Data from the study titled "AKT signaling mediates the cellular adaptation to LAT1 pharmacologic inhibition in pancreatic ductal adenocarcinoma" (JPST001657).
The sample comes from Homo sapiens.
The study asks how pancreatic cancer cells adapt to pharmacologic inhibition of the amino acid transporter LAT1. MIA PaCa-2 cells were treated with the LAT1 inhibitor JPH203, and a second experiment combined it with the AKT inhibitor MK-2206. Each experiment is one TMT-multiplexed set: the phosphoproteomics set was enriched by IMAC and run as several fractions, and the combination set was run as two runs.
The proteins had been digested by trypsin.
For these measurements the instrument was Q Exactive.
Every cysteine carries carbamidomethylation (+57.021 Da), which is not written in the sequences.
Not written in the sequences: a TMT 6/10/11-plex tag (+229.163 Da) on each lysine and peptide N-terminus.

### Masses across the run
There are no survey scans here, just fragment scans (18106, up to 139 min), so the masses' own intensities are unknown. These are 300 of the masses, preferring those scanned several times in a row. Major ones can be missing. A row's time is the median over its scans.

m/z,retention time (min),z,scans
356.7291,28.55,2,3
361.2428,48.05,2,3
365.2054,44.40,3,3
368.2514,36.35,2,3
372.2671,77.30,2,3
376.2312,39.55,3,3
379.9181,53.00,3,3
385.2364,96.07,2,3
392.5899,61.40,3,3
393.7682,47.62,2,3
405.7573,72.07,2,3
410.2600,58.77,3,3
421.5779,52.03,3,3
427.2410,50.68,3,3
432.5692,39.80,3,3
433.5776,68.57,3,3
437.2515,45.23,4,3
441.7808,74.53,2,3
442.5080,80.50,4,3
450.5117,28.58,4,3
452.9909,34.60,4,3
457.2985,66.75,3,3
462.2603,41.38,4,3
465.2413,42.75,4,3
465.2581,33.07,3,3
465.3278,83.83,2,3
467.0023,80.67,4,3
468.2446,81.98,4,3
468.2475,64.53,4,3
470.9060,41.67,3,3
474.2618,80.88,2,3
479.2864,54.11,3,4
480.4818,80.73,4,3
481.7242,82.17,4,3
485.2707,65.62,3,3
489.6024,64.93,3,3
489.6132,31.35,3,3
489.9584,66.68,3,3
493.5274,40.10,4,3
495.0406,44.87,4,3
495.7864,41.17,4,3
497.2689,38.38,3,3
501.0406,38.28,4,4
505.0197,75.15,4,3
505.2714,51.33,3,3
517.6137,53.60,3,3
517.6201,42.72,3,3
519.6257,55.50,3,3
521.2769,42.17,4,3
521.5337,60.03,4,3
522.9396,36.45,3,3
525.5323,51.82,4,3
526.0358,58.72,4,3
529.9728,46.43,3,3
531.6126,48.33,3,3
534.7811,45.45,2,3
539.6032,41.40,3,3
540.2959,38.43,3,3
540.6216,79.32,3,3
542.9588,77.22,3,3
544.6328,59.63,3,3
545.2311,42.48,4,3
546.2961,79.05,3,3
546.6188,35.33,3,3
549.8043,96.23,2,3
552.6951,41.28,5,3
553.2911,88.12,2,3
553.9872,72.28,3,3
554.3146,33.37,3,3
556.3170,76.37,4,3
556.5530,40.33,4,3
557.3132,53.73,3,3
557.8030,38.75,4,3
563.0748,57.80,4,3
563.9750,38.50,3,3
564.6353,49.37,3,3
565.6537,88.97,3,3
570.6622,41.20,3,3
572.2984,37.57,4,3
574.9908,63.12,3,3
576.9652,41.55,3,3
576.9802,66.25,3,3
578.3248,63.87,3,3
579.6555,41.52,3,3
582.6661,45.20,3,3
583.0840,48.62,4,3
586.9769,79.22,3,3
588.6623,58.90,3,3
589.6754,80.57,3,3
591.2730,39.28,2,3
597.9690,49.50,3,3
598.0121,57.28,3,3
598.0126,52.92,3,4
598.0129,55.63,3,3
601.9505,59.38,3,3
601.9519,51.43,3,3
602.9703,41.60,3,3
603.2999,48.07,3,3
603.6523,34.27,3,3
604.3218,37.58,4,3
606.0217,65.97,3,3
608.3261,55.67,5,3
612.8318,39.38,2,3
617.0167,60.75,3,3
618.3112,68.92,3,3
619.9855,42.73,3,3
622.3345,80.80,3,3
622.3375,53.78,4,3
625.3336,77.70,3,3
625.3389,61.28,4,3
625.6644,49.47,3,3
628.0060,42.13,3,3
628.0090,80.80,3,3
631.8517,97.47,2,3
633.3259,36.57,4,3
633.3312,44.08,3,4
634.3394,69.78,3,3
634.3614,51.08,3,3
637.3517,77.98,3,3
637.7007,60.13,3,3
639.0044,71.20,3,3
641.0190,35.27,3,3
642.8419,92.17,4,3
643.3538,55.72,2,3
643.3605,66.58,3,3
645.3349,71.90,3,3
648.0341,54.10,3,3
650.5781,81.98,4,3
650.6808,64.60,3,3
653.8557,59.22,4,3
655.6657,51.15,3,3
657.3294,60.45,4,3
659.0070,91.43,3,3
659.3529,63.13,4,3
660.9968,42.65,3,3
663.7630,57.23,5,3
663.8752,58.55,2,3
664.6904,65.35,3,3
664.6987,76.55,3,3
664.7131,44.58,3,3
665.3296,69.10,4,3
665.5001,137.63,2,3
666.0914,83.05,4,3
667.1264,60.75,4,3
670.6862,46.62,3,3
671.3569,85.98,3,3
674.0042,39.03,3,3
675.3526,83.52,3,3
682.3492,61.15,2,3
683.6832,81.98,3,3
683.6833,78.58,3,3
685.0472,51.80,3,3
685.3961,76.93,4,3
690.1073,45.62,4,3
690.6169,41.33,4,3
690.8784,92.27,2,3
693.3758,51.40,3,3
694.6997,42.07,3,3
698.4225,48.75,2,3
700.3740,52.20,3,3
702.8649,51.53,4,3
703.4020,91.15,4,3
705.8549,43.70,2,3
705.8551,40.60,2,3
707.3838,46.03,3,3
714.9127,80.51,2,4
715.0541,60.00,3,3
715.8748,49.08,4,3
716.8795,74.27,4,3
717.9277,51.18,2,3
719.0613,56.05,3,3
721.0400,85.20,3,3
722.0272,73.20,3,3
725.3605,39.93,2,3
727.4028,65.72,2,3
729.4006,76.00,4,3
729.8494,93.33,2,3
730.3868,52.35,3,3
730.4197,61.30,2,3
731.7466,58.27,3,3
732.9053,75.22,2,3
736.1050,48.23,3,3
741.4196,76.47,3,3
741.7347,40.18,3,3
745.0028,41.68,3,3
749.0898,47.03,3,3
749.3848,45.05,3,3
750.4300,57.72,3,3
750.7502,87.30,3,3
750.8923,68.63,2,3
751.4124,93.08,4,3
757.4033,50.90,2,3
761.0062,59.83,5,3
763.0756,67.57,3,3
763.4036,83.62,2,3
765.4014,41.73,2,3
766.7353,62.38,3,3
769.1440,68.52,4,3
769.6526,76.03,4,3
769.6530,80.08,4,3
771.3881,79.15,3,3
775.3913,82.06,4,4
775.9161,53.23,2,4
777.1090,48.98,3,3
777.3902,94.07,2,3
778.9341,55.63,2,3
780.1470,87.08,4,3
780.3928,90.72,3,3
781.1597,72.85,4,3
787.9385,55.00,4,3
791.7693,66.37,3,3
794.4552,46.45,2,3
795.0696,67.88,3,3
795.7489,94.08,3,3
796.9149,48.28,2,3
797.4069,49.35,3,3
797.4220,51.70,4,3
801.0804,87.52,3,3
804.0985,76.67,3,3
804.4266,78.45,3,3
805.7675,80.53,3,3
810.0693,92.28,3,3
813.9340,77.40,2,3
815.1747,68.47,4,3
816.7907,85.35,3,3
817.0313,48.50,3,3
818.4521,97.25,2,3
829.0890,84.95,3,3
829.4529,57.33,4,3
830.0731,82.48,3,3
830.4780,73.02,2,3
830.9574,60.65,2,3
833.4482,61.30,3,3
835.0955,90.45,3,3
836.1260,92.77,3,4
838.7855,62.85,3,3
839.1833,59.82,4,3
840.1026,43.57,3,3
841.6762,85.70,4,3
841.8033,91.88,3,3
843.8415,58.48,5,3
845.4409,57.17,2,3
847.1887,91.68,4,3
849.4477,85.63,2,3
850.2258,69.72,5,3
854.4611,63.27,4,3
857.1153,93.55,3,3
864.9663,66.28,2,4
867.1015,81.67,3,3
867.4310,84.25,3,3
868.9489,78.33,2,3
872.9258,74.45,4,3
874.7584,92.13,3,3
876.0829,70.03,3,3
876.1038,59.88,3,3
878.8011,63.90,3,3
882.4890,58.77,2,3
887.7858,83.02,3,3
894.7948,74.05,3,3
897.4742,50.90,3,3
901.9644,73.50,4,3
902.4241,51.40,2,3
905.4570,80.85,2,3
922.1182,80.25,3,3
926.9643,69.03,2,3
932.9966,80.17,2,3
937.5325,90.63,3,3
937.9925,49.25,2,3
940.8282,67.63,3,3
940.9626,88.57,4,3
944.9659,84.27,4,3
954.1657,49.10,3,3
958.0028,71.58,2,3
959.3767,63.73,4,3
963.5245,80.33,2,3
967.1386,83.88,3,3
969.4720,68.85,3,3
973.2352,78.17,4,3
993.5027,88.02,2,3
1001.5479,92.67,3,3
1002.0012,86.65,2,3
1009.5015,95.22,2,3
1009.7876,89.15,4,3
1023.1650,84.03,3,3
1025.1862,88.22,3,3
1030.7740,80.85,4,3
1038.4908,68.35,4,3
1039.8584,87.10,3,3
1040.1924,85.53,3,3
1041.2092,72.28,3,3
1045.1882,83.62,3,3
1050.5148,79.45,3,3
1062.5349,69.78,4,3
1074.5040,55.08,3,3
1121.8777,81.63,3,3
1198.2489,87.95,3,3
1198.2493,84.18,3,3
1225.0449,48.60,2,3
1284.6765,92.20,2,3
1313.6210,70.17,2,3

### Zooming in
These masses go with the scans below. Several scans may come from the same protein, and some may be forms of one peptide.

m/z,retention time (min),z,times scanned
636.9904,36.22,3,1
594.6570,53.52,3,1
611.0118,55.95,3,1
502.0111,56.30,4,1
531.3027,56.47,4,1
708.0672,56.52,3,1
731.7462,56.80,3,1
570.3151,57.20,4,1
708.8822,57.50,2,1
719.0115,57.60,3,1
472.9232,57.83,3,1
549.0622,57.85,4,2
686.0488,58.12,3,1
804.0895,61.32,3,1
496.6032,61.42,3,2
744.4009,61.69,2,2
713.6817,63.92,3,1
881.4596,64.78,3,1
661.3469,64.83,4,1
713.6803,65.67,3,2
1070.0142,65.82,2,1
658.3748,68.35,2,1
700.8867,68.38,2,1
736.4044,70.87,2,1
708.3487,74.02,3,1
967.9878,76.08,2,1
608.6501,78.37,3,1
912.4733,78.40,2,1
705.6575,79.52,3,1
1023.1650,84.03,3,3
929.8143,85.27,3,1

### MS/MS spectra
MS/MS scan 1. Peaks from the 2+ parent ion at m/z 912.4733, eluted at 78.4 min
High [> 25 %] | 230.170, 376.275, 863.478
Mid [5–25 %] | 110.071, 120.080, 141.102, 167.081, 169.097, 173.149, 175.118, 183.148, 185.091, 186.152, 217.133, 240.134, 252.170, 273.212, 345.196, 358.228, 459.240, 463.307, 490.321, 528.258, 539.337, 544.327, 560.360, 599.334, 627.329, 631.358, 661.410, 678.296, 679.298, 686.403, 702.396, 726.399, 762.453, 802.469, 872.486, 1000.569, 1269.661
Putative peptide: DGGS[+79.9663]VVGASVFYK (99%)
Ions assigned:
120.080  immonium F
230.170  cleaved tag
345.196  b1
376.275  y1
459.240  b3
528.258  b4-H3PO4
539.337  y2
627.329  b5-H3PO4
686.403  y3
726.399  b6-H3PO4
863.478  parent-H3PO4²⁺
1000.569  y7

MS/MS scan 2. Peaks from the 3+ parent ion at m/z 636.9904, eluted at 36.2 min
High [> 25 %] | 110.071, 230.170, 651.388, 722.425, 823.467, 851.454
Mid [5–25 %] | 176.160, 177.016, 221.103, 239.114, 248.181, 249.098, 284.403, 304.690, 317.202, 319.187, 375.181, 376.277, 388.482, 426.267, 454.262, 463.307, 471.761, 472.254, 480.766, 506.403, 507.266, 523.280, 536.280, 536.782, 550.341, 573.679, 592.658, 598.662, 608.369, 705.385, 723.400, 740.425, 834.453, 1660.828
Putative peptide: SHS[+79.9663]LSQHTATSSK (85%); alternatively SHSLS[+79.9663]QHTATSSK (15%)
Ions assigned, taking the likeliest candidate:
110.071  immonium H
221.103  internal-HT-H2O
230.170  cleaved tag
239.114  internal-HT
317.202  b1
376.277  y1
426.267  a2
454.262  b2
463.307  y2
471.761  y7-H2O²⁺
472.254  y7-NH3²⁺
480.766  y7²⁺
523.280  b3-H3PO4
536.280  y8-NH3²⁺
550.341  y3
651.388  y4
722.425  y5
723.400  b5-H3PO4
823.467  y6
851.454  b6-H3PO4

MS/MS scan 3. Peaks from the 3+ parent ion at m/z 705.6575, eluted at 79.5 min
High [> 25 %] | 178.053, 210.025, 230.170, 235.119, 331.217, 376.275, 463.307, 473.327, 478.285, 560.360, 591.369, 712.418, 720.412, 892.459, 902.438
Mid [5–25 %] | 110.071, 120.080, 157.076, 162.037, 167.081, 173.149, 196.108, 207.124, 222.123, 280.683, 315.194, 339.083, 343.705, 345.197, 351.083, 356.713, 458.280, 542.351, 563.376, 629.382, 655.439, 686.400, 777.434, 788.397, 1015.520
Putative peptide: unassigned

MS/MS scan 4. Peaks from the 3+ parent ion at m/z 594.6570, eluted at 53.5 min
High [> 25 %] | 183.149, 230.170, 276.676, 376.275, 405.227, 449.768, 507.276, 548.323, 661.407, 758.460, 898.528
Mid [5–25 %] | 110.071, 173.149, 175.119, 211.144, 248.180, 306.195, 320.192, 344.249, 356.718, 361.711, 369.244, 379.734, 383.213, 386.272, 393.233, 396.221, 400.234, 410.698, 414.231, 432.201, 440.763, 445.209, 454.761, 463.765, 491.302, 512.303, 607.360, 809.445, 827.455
Putative peptide: RPS[+79.9663]STSVPLGDK (85%); alternatively RPSS[+79.9663]TSVPLGDK (10%)
Ions assigned, taking the likeliest candidate:
183.149  internal-PL-CO
211.144  internal-PL
230.170  cleaved tag
276.676  b3-H3PO4²⁺
320.192  b4-H3PO4²⁺
376.275  y1
379.734  y5²⁺
386.272  b1
410.698  b5-H2O²⁺
414.231  b6-H3PO4²⁺
463.765  b7-H3PO4²⁺
491.302  y2
548.323  y3
661.407  y4
758.460  y5
827.455  b6-H3PO4

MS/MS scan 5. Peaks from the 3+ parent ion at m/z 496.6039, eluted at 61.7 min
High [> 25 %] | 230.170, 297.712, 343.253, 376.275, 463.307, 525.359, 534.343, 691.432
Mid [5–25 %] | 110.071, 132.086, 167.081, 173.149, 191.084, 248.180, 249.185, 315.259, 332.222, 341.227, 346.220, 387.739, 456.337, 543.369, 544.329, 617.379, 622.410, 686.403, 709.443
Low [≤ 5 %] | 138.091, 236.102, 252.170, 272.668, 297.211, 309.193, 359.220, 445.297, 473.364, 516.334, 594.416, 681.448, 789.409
Putative peptide: ILS[+79.9663]PSM[+15.9949]ASK (85%); alternatively ILSPS[+79.9663]M[+15.9949]ASK (15%)
Ions assigned, taking the likeliest candidate:
230.170  cleaved tag
315.259  a1
343.253  b1
376.275  y1
445.297  y2-H2O
456.337  b2
463.307  y2
516.334  y3-H2O
525.359  b3-H3PO4
534.343  y3
617.379  y4-CH4SO
622.410  b4-H3PO4
709.443  b5-H3PO4
789.409  b5-H2O

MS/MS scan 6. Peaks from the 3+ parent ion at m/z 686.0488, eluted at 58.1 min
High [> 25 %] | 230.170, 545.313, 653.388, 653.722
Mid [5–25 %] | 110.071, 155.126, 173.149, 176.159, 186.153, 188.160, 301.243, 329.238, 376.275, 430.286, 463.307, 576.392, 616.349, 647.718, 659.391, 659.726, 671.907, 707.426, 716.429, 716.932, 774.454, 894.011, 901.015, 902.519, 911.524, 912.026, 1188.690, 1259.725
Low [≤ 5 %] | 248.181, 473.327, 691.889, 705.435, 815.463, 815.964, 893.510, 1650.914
Putative peptide: VTDAPNKS[+79.9663]EISK (99%)
Ions assigned:
230.170  cleaved tag
301.243  a1
329.238  b1
376.275  y1
430.286  b2
463.307  y2
545.313  b3
576.392  y3
616.349  b4
653.388  parent-H3PO4³⁺
653.722  parent-H3PO4³⁺+i
671.907  y8-H3PO4²⁺
691.889  b9-H3PO4²⁺
705.435  y4
707.426  y9-H3PO4²⁺
774.454  y5-H3PO4
815.463  y11-H3PO4²⁺
815.964  y11-H3PO4²⁺+i

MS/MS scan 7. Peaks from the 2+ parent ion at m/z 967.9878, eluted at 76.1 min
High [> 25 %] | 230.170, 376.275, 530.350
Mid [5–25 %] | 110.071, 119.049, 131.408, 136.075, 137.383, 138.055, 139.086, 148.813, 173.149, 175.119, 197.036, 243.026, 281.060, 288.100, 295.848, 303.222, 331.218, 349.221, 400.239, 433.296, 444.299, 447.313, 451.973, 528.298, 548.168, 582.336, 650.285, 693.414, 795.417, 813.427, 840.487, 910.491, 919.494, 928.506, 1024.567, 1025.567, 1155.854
Putative peptide: TS[+79.9663]QLGDSPFYPGK (98%)
Ions assigned:
136.075  immonium Y
230.170  cleaved tag
303.222  a1
331.218  b1
376.275  y1
400.239  b2-H3PO4
433.296  y2
528.298  b3-H3PO4
530.350  y3
693.414  y4
813.427  b6-H3PO4
840.487  y5
1024.567  y7
1025.567  y7+i

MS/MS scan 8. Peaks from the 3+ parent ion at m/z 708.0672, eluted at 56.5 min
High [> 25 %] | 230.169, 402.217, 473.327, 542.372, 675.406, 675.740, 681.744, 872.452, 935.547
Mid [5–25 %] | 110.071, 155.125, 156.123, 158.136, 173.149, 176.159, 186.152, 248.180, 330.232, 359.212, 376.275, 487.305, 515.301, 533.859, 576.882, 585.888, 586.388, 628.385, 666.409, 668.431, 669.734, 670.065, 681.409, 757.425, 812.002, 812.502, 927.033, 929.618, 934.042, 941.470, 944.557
Putative peptide: GDLLEDS[+79.9663]PKRPK (99%)
Ions assigned:
230.169  cleaved tag
376.275  y1
402.217  b2
473.327  y2
487.305  a3
515.301  b3
533.859  y5-NH3²⁺
542.372  y5²⁺
576.882  y6-H3PO4²⁺
628.385  b4
675.406  parent-H3PO4³⁺
675.740  parent-H3PO4³⁺+i
757.425  b5
812.002  y10-H3PO4²⁺
812.502  y10-H3PO4²⁺+i
872.452  b6
941.470  b7-H3PO4

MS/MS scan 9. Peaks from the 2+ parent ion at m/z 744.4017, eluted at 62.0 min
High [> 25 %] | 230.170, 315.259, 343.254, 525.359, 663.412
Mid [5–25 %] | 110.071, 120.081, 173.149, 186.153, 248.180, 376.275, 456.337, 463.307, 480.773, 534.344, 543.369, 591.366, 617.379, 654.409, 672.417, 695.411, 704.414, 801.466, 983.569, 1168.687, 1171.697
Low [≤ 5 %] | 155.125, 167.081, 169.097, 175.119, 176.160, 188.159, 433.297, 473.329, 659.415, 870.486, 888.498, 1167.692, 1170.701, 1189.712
Same neutral mass as scan 5, in a different charge state and at about the same time. A modification may sit on another residue here, which would move the fragments between the two sites. Recurring here: scan 5's b1, b2, y1, y2 and y3.
Putative peptide: ILSPS[+79.9663]M[+15.9949]ASK (70%); alternatively ILS[+79.9663]PSM[+15.9949]ASK (30%)
Ions assigned, taking the likeliest candidate:
230.170  cleaved tag
315.259  a1
343.254  b1
376.275  y1
456.337  b2
463.307  y2
525.359  b3-H2O
534.344  y3
543.369  b3
617.379  y4-CH4SO
695.411  parent-H3PO4²⁺

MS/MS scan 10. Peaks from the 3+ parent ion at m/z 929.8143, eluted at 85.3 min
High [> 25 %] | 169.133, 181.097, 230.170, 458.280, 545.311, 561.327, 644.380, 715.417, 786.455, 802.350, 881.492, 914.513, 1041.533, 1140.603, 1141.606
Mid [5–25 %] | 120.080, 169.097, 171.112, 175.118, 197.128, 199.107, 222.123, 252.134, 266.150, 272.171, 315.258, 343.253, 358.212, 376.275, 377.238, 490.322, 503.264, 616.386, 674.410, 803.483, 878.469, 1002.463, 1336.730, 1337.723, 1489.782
Putative peptide: IDSVAAQPTATS[+79.9663]PVVYTRPAISSF (70%); alternatively IDSVAAQPT[+79.9663]ATSPVVYTRPAISSF (10%); alternatively IDSVAAQPTAT[+79.9663]SPVVYTRPAISSF (10%)
Ions assigned, taking the likeliest candidate:
120.080  immonium F
169.097  internal-PA
169.133  internal-PV-CO
171.112  internal-VA
181.097  internal-PT-H2O
197.128  internal-PV
199.107  internal-PT
230.170  cleaved tag
315.258  a1
343.253  b1
458.280  b2
545.311  b3
616.386  a4
644.380  b4
715.417  b5
786.455  b6
878.469  y8
914.513  b7
1041.533  y9
1140.603  y10
1141.606  y10+i
1336.730  y12
1337.723  y12+i

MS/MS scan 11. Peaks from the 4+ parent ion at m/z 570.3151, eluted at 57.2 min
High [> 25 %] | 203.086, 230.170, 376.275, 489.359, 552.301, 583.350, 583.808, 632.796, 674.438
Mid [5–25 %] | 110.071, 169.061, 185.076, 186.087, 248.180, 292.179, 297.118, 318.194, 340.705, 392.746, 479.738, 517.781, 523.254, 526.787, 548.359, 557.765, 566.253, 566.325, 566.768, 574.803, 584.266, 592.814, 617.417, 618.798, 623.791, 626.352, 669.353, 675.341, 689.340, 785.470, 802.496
Putative peptide: ARGS[+79.9663]PPTSSNIVQGQIK (99%)
Ions assigned:
186.087  internal-QG
230.170  cleaved tag
292.179  b4-H3PO4²⁺
340.705  b5-H3PO4²⁺
376.275  y1
479.738  b7-H2O²⁺
489.359  y2
523.254  b8-H2O²⁺
526.787  b9-H3PO4²⁺
566.768  b9-H2O²⁺
583.350  b4-H3PO4
583.808  b10-H3PO4²⁺
584.266  internal-PPTSSN
617.417  y3
623.791  b10-H2O²⁺
632.796  b10²⁺
674.438  y4
689.340  b11²⁺
785.470  y5-NH3
802.496  y5

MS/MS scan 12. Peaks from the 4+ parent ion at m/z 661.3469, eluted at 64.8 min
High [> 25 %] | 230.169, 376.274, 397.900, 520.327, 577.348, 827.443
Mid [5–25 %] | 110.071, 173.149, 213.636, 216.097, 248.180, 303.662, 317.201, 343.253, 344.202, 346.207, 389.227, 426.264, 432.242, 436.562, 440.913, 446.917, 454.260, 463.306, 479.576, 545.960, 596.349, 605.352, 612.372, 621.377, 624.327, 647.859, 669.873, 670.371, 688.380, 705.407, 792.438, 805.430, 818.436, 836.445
Putative peptide: SHT[+79.9663]SLKDELSDVSQGGSK (60%); alternatively SHTS[+79.9663]LKDELSDVSQGGSK (40%)
Ions assigned, taking the likeliest candidate:
110.071  immonium H
216.097  internal-SQ
230.169  cleaved tag
317.201  b1
344.202  y5-H2O²⁺
376.274  y1
426.264  a2
436.562  b7³⁺
454.260  b2
463.306  y2
479.576  b8³⁺
520.327  y3
577.348  y4
605.352  b7-H3PO4²⁺
624.327  b4-H3PO4
669.873  b8-H3PO4²⁺
670.371  b8-H3PO4²⁺+i
688.380  y5-NH3
705.407  y5
792.438  y6
827.443  b11-H3PO4²⁺

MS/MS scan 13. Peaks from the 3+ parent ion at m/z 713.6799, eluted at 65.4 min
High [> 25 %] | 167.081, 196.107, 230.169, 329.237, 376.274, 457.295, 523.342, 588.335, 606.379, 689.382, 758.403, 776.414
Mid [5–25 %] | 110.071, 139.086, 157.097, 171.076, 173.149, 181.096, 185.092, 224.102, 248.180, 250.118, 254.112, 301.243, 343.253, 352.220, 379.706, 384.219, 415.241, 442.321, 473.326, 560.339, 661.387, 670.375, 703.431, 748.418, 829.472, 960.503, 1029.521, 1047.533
Putative peptide: VQMTSPSSTGS[+79.9663]PM[+15.9949]FK (85%); alternatively VQMTSPSST[+79.9663]GSPM[+15.9949]FK (10%)
Ions assigned, taking the likeliest candidate:
157.097  internal-SP-CO
167.081  internal-SP-H2O
185.092  internal-SP
230.169  cleaved tag
301.243  a1
329.237  b1
352.220  y4-CH4SO²⁺
376.274  y1
384.219  y4²⁺
457.295  b2
523.342  y2
560.339  a3
588.335  b3
606.379  y3-CH4SO
661.387  a4
670.375  y3
689.382  b4
703.431  y4-CH4SO
748.418  a5
758.403  b5-H2O
776.414  b5
960.503  b7
1029.521  b8-H2O
1047.533  b8

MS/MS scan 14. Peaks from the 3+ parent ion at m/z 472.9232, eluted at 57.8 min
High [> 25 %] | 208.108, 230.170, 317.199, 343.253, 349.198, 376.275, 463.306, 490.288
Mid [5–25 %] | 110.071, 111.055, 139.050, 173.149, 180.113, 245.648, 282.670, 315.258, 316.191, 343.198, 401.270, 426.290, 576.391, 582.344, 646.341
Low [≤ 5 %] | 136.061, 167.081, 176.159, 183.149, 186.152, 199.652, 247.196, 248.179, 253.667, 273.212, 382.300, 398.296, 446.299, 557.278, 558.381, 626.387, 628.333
Putative peptide: IM[+15.9949]SS[+79.9663]PLSK (85%); alternatively IM[+15.9949]S[+79.9663]SPLSK (10%)
Ions assigned, taking the likeliest candidate:
230.170  cleaved tag
315.258  a1
343.253  b1
376.275  y1
426.290  b2-CH4SO
463.306  y2
490.288  b2
558.381  y3-H2O
576.391  y3
646.341  b4-H3PO4

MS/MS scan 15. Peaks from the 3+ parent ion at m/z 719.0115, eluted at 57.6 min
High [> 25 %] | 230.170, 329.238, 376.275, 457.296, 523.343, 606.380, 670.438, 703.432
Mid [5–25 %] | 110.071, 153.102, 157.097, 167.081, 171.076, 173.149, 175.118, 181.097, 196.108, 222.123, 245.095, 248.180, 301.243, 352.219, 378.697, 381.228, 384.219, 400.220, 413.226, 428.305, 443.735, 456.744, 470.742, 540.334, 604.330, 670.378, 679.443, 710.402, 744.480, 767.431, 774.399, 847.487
Compared with scan 13, the neutral mass is about 15.99 Da heavier. The peaks in common include scan 13's b1, b2, y1, y2, y3 and y4²⁺. Shifted by that mass: scan 13's b3 to 604.330.
Putative peptide: VQM[+15.9949]TS[+79.9663]PSSTGSPM[+15.9949]FK (60%); alternatively VQM[+15.9949]T[+79.9663]SPSSTGSPM[+15.9949]FK (15%); alternatively VQM[+15.9949]TSPSSTGS[+79.9663]PM[+15.9949]FK (10%)
Ions assigned, taking the likeliest candidate:
230.170  cleaved tag
301.243  a1
329.238  b1
352.219  y4-CH4SO²⁺
376.275  y1
384.219  y4²⁺
457.296  b2
523.343  y2
540.334  b3-CH4SO
604.330  b3
606.380  y3-CH4SO
670.378  y3
703.432  y4-CH4SO
767.431  y4
774.399  b5-H3PO4
847.487  y6-CH4SO

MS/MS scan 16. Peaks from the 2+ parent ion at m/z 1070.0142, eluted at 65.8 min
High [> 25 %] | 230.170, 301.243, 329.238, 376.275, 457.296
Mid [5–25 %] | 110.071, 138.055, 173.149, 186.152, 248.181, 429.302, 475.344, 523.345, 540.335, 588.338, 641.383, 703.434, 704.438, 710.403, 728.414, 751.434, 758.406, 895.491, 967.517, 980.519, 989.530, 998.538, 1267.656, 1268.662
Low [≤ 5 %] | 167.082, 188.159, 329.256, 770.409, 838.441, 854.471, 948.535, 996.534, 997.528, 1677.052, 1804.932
The same neutral mass as scan 13, at another charge and at about the same time. A modification may sit on another residue here, which would move the fragments between the two sites. The peaks in common include scan 13's b1, b2, y1 and y2.
Putative peptide: VQM[+15.9949]TS[+79.9663]PSSTGSPMFK (70%); alternatively VQM[+15.9949]T[+79.9663]SPSSTGSPMFK (30%)
Ions assigned, taking the likeliest candidate:
230.170  cleaved tag
301.243  a1
329.238  b1
376.275  y1
429.302  a2
457.296  b2
523.345  y2
540.335  b3-CH4SO
641.383  b4-CH4SO
751.434  y4
895.491  y6
996.534  y7
1267.656  y10
1268.662  y10+i

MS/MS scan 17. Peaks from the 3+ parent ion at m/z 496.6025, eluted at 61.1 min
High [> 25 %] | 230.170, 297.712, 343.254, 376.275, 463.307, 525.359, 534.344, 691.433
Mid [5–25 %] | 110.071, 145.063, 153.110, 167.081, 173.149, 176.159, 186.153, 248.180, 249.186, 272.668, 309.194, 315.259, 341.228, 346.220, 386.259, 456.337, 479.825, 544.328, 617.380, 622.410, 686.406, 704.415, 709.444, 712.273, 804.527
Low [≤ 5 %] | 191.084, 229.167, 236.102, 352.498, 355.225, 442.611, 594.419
Same precursor as scan 5. The peaks in common include that scan's b1, b2, y1, y2 and y3.
Putative peptide: ILS[+79.9663]PSM[+15.9949]ASK (98%)
Ions assigned:
230.170  cleaved tag
315.259  a1
343.254  b1
376.275  y1
456.337  b2
463.307  y2
525.359  b3-H3PO4
534.344  y3
617.380  y4-CH4SO
622.410  b4-H3PO4
704.415  y5-CH4SO
709.444  b5-H3PO4

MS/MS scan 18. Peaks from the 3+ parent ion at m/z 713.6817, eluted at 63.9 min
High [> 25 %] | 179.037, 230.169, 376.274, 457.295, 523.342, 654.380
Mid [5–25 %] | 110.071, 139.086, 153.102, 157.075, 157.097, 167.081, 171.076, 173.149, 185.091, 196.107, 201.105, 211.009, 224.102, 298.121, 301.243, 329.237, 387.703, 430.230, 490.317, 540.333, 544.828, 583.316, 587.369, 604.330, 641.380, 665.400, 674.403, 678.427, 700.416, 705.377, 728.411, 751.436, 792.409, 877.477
Same precursor as scan 13. A modification may sit on another residue here, which would move the fragments between the two sites. Recurring here: that scan's b1, b2, y1 and y2.
Putative peptide: VQM[+15.9949]TSPSSTGS[+79.9663]PMFK (85%)
Ions assigned:
230.169  cleaved tag
301.243  a1
329.237  b1
376.274  y1
457.295  b2
523.342  y2
540.333  b3-CH4SO
604.330  b3
641.380  b4-CH4SO
654.380  y3
705.377  b4
728.411  b5-CH4SO
751.436  y4
792.409  b5
877.477  y6-H3PO4

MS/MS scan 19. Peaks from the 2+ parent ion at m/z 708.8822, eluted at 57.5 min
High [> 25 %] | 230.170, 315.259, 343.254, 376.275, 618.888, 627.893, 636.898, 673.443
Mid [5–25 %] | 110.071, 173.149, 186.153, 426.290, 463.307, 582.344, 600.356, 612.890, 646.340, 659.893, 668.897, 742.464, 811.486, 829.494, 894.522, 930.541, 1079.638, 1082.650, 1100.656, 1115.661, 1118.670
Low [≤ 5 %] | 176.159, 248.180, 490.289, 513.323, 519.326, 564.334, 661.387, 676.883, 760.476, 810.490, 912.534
Same neutral mass as scan 14, in a different charge state and at about the same time. A modification may sit on another residue here, which would move the fragments between the two sites. Recurring here: that scan's b1, b2, y1 and y2.
Putative peptide: IM[+15.9949]S[+79.9663]SPLSK (65%); alternatively IM[+15.9949]SS[+79.9663]PLSK (35%)
Ions assigned, taking the likeliest candidate:
230.170  cleaved tag
315.259  a1
343.254  b1
376.275  y1
426.290  b2-CH4SO
463.307  y2
490.289  b2
646.340  b4-H3PO4
659.893  parent-H3PO4²⁺
673.443  y4
676.883  parent-CH4SO²⁺
742.464  y5-H2O
760.476  y5
829.494  y6-H3PO4

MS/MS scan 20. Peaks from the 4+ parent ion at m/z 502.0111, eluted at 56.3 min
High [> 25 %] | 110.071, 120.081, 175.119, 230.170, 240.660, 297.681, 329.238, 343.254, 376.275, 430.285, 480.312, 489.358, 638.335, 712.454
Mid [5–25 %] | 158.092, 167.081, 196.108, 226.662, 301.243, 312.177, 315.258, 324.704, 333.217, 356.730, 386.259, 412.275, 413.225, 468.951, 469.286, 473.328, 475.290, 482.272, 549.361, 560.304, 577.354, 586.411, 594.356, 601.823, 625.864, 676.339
Putative peptide: VTFQT[+79.9663]PLRDPQTHR (99%)
Ions assigned:
110.071  immonium H
120.081  immonium F
158.092  y1-NH3
175.119  y1
230.170  cleaved tag
301.243  a1
312.177  y2
329.238  b1
412.275  b2-H2O
413.225  y3
430.285  b2
482.272  internal-PLRD
549.361  a3
560.304  y9²⁺
577.354  b3
601.823  y10-H3PO4²⁺
638.335  y5

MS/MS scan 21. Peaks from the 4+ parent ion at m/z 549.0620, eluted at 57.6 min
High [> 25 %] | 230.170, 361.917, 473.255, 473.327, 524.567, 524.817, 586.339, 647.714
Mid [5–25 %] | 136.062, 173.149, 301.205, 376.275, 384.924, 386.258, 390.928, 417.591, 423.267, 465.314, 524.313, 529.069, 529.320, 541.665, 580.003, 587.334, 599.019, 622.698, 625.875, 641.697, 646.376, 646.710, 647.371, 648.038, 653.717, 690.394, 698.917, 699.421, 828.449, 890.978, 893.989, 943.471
Compared with scan 8, this peptide measures about 71.04 Da heavier. Shared peaks include that scan's y1 and y2. Shifted by that mass: that scan's b2 to 473.255 (b3 here), b3 to 586.339 (b4 here), b4 to 699.421 (b5 here).
Putative peptide: AGDLLEDS[+79.9663]PKRPK (99%)
Ions assigned:
230.170  cleaved tag
301.205  b1
361.917  y5³⁺
376.275  y1
473.255  b3
473.327  y2
524.567  parent-H3PO4⁴⁺
524.817  parent-H3PO4⁴⁺+i
586.339  b4
625.875  y6²⁺
698.917  y8-H3PO4²⁺
699.421  b5

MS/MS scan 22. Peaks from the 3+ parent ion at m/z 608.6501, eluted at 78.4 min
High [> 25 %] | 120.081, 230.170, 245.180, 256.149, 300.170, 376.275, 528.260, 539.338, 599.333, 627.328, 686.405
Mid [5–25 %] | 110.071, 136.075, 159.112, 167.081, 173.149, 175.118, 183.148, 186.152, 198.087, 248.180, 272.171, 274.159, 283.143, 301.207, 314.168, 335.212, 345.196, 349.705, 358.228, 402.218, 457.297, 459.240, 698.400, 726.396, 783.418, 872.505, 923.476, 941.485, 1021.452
Same neutral mass as scan 1, at another charge and at about the same time. Shared peaks include that scan's b1, b3, y1, y2 and y3.
Putative peptide: DGGS[+79.9663]VVGASVFYK (99%)
Ions assigned:
120.081  immonium F
136.075  immonium Y
230.170  cleaved tag
345.196  b1
376.275  y1
402.218  b2
459.240  b3
528.260  b4-H3PO4
539.338  y2
627.328  b5-H3PO4
686.405  y3
726.396  b6-H3PO4
783.418  b7-H3PO4
872.505  y5
941.485  b9-H3PO4
1021.452  b9-H2O

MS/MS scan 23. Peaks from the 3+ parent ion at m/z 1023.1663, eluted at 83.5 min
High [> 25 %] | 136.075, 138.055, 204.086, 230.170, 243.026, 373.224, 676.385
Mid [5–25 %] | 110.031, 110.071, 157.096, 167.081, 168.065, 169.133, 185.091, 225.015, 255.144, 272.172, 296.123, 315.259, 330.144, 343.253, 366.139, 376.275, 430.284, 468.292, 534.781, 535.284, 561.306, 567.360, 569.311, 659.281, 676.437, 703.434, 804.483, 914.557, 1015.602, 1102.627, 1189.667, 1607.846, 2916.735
Putative peptide: ISYT[+79.9663]PPES[+79.9663]PVPSYASSTPLHVPVPR (85%)
Ions assigned:
110.071  immonium H
136.075  immonium Y
157.096  internal-PS-CO
167.081  internal-PS-H2O
185.091  internal-PS
230.170  cleaved tag
255.144  y2-NH3
272.172  y2
315.259  a1
343.253  b1
430.284  b2
468.292  y4
567.360  y5
676.385  b4-H3PO4
914.557  y8
1015.602  y9
1102.627  y10
1189.667  y11
1607.846  y15

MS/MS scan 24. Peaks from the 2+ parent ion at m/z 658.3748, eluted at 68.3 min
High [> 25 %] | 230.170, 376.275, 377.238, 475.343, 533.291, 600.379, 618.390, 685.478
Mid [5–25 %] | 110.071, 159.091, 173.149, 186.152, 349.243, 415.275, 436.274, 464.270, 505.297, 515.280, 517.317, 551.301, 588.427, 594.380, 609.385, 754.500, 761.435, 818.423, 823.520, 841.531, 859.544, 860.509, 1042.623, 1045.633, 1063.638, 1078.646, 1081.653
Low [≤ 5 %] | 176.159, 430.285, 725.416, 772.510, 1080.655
Putative peptide: FSS[+79.9663]PIVK (98%)
Ions assigned:
230.170  cleaved tag
349.243  a1
376.275  y1
377.238  b1
436.274  a2
464.270  b2
475.343  y2
533.291  b3-H3PO4
588.427  y3
609.385  parent-H3PO4²⁺
685.478  y4
754.500  y5-H3PO4
841.531  y6-H3PO4

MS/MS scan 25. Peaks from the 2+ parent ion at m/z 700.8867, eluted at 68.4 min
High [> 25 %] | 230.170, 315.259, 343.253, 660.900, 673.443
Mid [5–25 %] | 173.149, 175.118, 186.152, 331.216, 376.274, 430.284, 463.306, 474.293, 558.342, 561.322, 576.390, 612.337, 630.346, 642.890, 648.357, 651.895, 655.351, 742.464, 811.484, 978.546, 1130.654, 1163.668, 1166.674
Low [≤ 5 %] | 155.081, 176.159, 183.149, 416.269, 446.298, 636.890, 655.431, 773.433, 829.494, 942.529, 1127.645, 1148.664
Compared with scan 14, this peptide measures about 15.99 Da lighter. Shared peaks include that scan's b1, y1, y2 and y3. Moved by the same mass: that scan's b2 to 474.293.
Putative peptide: IMSS[+79.9663]PLSK (99%)
Ions assigned:
230.170  cleaved tag
315.259  a1
343.253  b1
376.274  y1
446.298  a2
463.306  y2
474.293  b2
561.322  b3
576.390  y3
630.346  b4-H3PO4
651.895  parent-H3PO4²⁺
655.431  y4-H2O
673.443  y4
742.464  y5-H3PO4
829.494  y6-H3PO4

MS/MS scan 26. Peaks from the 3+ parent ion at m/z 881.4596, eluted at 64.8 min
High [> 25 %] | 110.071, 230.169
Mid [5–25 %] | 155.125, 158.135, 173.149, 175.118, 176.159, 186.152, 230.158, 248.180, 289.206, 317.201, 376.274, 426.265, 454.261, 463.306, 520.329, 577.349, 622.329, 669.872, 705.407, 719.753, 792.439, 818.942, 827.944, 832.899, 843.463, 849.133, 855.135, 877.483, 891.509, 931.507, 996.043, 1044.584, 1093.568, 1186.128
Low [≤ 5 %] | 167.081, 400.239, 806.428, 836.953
Putative peptide: SHT[+79.9663]SLKDELSDVSQGGSK (50%); alternatively SHTS[+79.9663]LKDELSDVSQGGSK (50%)
Ions assigned, taking the likeliest candidate:
110.071  immonium H
230.169  cleaved tag
289.206  a1
317.201  b1
376.274  y1
426.265  a2
454.261  b2
463.306  y2
520.329  y3
577.349  y4
669.872  b8-H3PO4²⁺
705.407  y5
792.439  y6
891.509  y7
996.043  y15-NH3²⁺
1093.568  y9

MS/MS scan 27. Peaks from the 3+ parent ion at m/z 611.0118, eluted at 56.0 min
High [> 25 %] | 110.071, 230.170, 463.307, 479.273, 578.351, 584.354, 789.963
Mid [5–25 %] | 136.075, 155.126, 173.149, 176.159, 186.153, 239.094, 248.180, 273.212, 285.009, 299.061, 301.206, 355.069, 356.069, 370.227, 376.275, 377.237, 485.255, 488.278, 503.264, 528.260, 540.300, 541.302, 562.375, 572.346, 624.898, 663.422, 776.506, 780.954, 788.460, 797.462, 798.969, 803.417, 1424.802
Putative peptide: AS[+79.9663]DKDITVSK (99%)
Ions assigned:
230.170  cleaved tag
273.212  a1
301.206  b1
370.227  b2-H3PO4
376.275  y1
463.307  y2
479.273  b5-H3PO4²⁺
485.255  b3-H3PO4
528.260  b5²⁺
562.375  y3
578.351  parent-H3PO4³⁺
624.898  y7²⁺
663.422  y4
776.506  y5

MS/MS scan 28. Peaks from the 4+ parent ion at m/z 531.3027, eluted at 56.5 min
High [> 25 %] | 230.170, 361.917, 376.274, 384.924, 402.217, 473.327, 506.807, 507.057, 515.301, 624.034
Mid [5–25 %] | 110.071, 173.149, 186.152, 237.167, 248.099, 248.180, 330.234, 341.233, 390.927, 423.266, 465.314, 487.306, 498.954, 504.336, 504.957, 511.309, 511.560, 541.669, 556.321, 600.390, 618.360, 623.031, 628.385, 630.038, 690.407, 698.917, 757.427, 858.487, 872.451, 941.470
The same neutral mass as scan 8, at another charge and at about the same time. The peaks in common include scan 8's b2, b3, b4, b5, b6, y1 and y2.
Putative peptide: GDLLEDS[+79.9663]PKRPK (99%)
Ions assigned:
230.170  cleaved tag
237.167  y2²⁺
361.917  y5³⁺
376.274  y1
402.217  b2
473.327  y2
487.306  a3
506.807  parent-H3PO4⁴⁺
507.057  parent-H3PO4⁴⁺+i
515.301  b3
600.390  a4
628.385  b4
698.917  y8-H3PO4²⁺
757.427  b5
872.451  b6
941.470  b7-H3PO4

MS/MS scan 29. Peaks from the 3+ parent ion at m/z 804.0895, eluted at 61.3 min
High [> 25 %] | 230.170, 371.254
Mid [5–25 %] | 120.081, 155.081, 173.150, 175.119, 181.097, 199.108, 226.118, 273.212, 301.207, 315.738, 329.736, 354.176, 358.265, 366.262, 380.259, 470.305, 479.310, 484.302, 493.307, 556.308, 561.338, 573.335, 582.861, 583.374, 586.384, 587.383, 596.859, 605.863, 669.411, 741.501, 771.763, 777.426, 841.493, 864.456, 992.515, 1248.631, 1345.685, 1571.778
Putative peptide: AKT[+79.9663]PEPGAQQSGFPTLSR (99%)
Ions assigned:
120.081  immonium F
155.081  internal-PG
175.119  y1
181.097  internal-PT-H2O
199.108  internal-PT
226.118  internal-PGA
230.170  cleaved tag
273.212  a1
301.207  b1
329.736  b2²⁺
354.176  internal-PGAQ
371.254  b3-H3PO4²⁺
484.302  b5-H3PO4²⁺
556.308  y5-NH3
561.338  b7-H3PO4²⁺
573.335  y5
596.859  b8-H3PO4²⁺
741.501  b3-H3PO4
777.426  y7
864.456  y8
992.515  y9
1248.631  y12
1345.685  y13
1571.778  y15

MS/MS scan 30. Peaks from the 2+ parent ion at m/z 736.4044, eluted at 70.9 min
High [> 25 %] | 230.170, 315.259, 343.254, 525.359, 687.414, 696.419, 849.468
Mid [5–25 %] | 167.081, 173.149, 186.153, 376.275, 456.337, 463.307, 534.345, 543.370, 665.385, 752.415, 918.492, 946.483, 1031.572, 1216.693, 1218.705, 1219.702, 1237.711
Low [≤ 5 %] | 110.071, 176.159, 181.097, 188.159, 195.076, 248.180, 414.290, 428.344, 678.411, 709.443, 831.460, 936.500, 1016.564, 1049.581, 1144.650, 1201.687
Relative to scan 17, this peptide measures about 15.99 Da lighter. Shared peaks include that scan's b1, b2, y1, y2 and y3.
Putative peptide: ILS[+79.9663]PSMASK (99%)
Ions assigned:
230.170  cleaved tag
315.259  a1
343.254  b1
376.275  y1
428.344  a2
456.337  b2
463.307  y2
525.359  b3-H3PO4
534.345  y3
665.385  y4
687.414  parent-H3PO4²⁺
709.443  b5-H3PO4
752.415  y5
831.460  y6-H2O
849.468  y6
918.492  y7-H3PO4
1031.572  y8-H3PO4

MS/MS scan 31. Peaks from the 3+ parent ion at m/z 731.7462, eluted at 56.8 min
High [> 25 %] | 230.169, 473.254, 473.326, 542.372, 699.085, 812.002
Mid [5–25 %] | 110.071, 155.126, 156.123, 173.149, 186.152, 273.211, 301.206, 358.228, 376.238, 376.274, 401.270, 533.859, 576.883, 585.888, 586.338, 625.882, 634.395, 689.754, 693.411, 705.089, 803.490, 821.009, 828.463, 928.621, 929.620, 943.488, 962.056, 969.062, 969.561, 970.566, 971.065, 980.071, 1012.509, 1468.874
Same neutral mass as scan 21, in a different charge state. The peaks in common include that scan's b1, b3, b4, y1 and y2.
Putative peptide: AGDLLEDS[+79.9663]PKRPK (99%)
Ions assigned:
230.169  cleaved tag
273.211  a1
301.206  b1
358.228  b2
376.274  y1
473.254  b3
473.326  y2
533.859  y5-NH3²⁺
542.372  y5²⁺
576.883  y6-H3PO4²⁺
586.338  b4
634.395  y7-H3PO4²⁺
699.085  parent-H3PO4³⁺
812.002  y10-H3PO4²⁺
828.463  b6
943.488  b7
1012.509  b8-H3PO4

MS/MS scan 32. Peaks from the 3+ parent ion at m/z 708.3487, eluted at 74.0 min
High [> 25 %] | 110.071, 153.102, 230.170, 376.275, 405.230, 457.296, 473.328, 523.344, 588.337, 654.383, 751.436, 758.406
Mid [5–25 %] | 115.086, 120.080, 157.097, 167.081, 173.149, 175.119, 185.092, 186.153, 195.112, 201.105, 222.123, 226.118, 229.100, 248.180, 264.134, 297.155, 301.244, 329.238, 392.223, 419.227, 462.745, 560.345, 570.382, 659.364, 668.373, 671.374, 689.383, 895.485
Against scan 13, the neutral mass is about 15.99 Da lighter. Recurring here: that scan's b1, b2, b3, b4, y1 and y2. Shifted by that mass: scan 13's y3 to 654.383.
Putative peptide: VQMTS[+79.9663]PSSTGSPMFK (90%)
Ions assigned:
120.080  immonium F
157.097  internal-PS-CO
167.081  internal-PS-H2O
185.092  internal-PS
201.105  internal-PM-CO
229.100  internal-PM
230.170  cleaved tag
301.244  a1
329.238  b1
376.275  y1
457.296  b2
523.344  y2
560.345  a3
588.337  b3
654.383  y3
671.374  b4-H2O
689.383  b4
751.436  y4
758.406  b5-H3PO4
895.485  y6

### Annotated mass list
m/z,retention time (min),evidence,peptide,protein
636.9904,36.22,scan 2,SHS[+79.9663]LSQHTATSSK (site uncertain),NUP153
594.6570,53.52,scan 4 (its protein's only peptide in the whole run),RPS[+79.9663]STSVPLGDK (site uncertain),NDE1 (rests on one peptide)
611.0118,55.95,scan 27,AS[+79.9663]DKDITVSK,NUP153
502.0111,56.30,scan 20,VTFQT[+79.9663]PLRDPQTHR,TACC3
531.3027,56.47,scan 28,GDLLEDS[+79.9663]PKRPK,HDGF
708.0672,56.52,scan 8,GDLLEDS[+79.9663]PKRPK,HDGF
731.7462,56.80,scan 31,AGDLLEDS[+79.9663]PKRPK,HDGF
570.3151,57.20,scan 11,ARGS[+79.9663]PPTSSNIVQGQIK,WDR7
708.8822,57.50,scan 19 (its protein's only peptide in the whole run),IM[+15.9949]S[+79.9663]SPLSK (site uncertain),RPL26L1 (or a close relative) (rests on one peptide)
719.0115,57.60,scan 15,VQM[+15.9949]TS[+79.9663]PSSTGSPM[+15.9949]FK (site uncertain),NUP153
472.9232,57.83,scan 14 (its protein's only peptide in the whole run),IM[+15.9949]SS[+79.9663]PLSK (site uncertain),RPL26L1 (or a close relative) (rests on one peptide)
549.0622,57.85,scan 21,AGDLLEDS[+79.9663]PKRPK,HDGF
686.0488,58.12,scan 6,VTDAPNKS[+79.9663]EISK,SPAG9
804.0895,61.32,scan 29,AKT[+79.9663]PEPGAQQSGFPTLSR,ZNF408
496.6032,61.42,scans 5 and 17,ILS[+79.9663]PSM[+15.9949]ASK,TACC3
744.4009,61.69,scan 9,ILSPS[+79.9663]M[+15.9949]ASK (site uncertain),TACC3
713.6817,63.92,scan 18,VQM[+15.9949]TSPSSTGS[+79.9663]PMFK,NUP153
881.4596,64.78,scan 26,SHT[+79.9663]SLKDELSDVSQGGSK (site uncertain),a variant or close relative of SPAG9
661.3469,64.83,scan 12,SHT[+79.9663]SLKDELSDVSQGGSK (site uncertain),a variant or close relative of SPAG9
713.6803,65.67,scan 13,VQMTSPSSTGS[+79.9663]PM[+15.9949]FK (site uncertain),NUP153
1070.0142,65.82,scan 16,VQM[+15.9949]TS[+79.9663]PSSTGSPMFK (site uncertain),NUP153
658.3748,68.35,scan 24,FSS[+79.9663]PIVK,NUP153
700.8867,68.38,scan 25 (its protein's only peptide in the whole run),IMSS[+79.9663]PLSK,RPL26L1 (or a close relative) (rests on one peptide)
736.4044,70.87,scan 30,ILS[+79.9663]PSMASK,TACC3
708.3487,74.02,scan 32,VQMTS[+79.9663]PSSTGSPMFK,NUP153
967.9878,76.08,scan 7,TS[+79.9663]QLGDSPFYPGK,NUP153
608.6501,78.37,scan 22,DGGS[+79.9663]VVGASVFYK,SPAG9
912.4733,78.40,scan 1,DGGS[+79.9663]VVGASVFYK,SPAG9
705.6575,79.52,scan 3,unassigned,-
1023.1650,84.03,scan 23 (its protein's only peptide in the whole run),ISYT[+79.9663]PPES[+79.9663]PVPSYASSTPLHVPVPR,ETV6 (rests on one peptide)
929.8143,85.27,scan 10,IDSVAAQPTATS[+79.9663]PVVYTRPAISSF (site uncertain),NUP153

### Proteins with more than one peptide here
- Scans 1, 6, 12, 22 and 26: 3 peptides of C-Jun-amino-terminal kinase-interacting protein 4 (SPAG9, O60271) or of its close relatives.
- Scans 2, 7, 10, 13, 15, 16, 18, 24, 27 and 32: 6 peptides of Nuclear pore complex protein Nup153 (NUP153, P49790). These scans cover residues 191-200, 215-227, 251-263, 512-533 and 622-645 of its 1475 residues.
- Scans 5, 9, 17, 20 and 30: 2 peptides of Transforming acidic coiled-coil-containing protein 3 (TACC3, Q9Y6A5). These scans cover residues 55-77 of its 838 residues.
- Scans 8, 21, 28 and 31: 2 peptides of Hepatoma-derived growth factor (HDGF, P51858). These scans cover residues 158-170 of its 240 residues.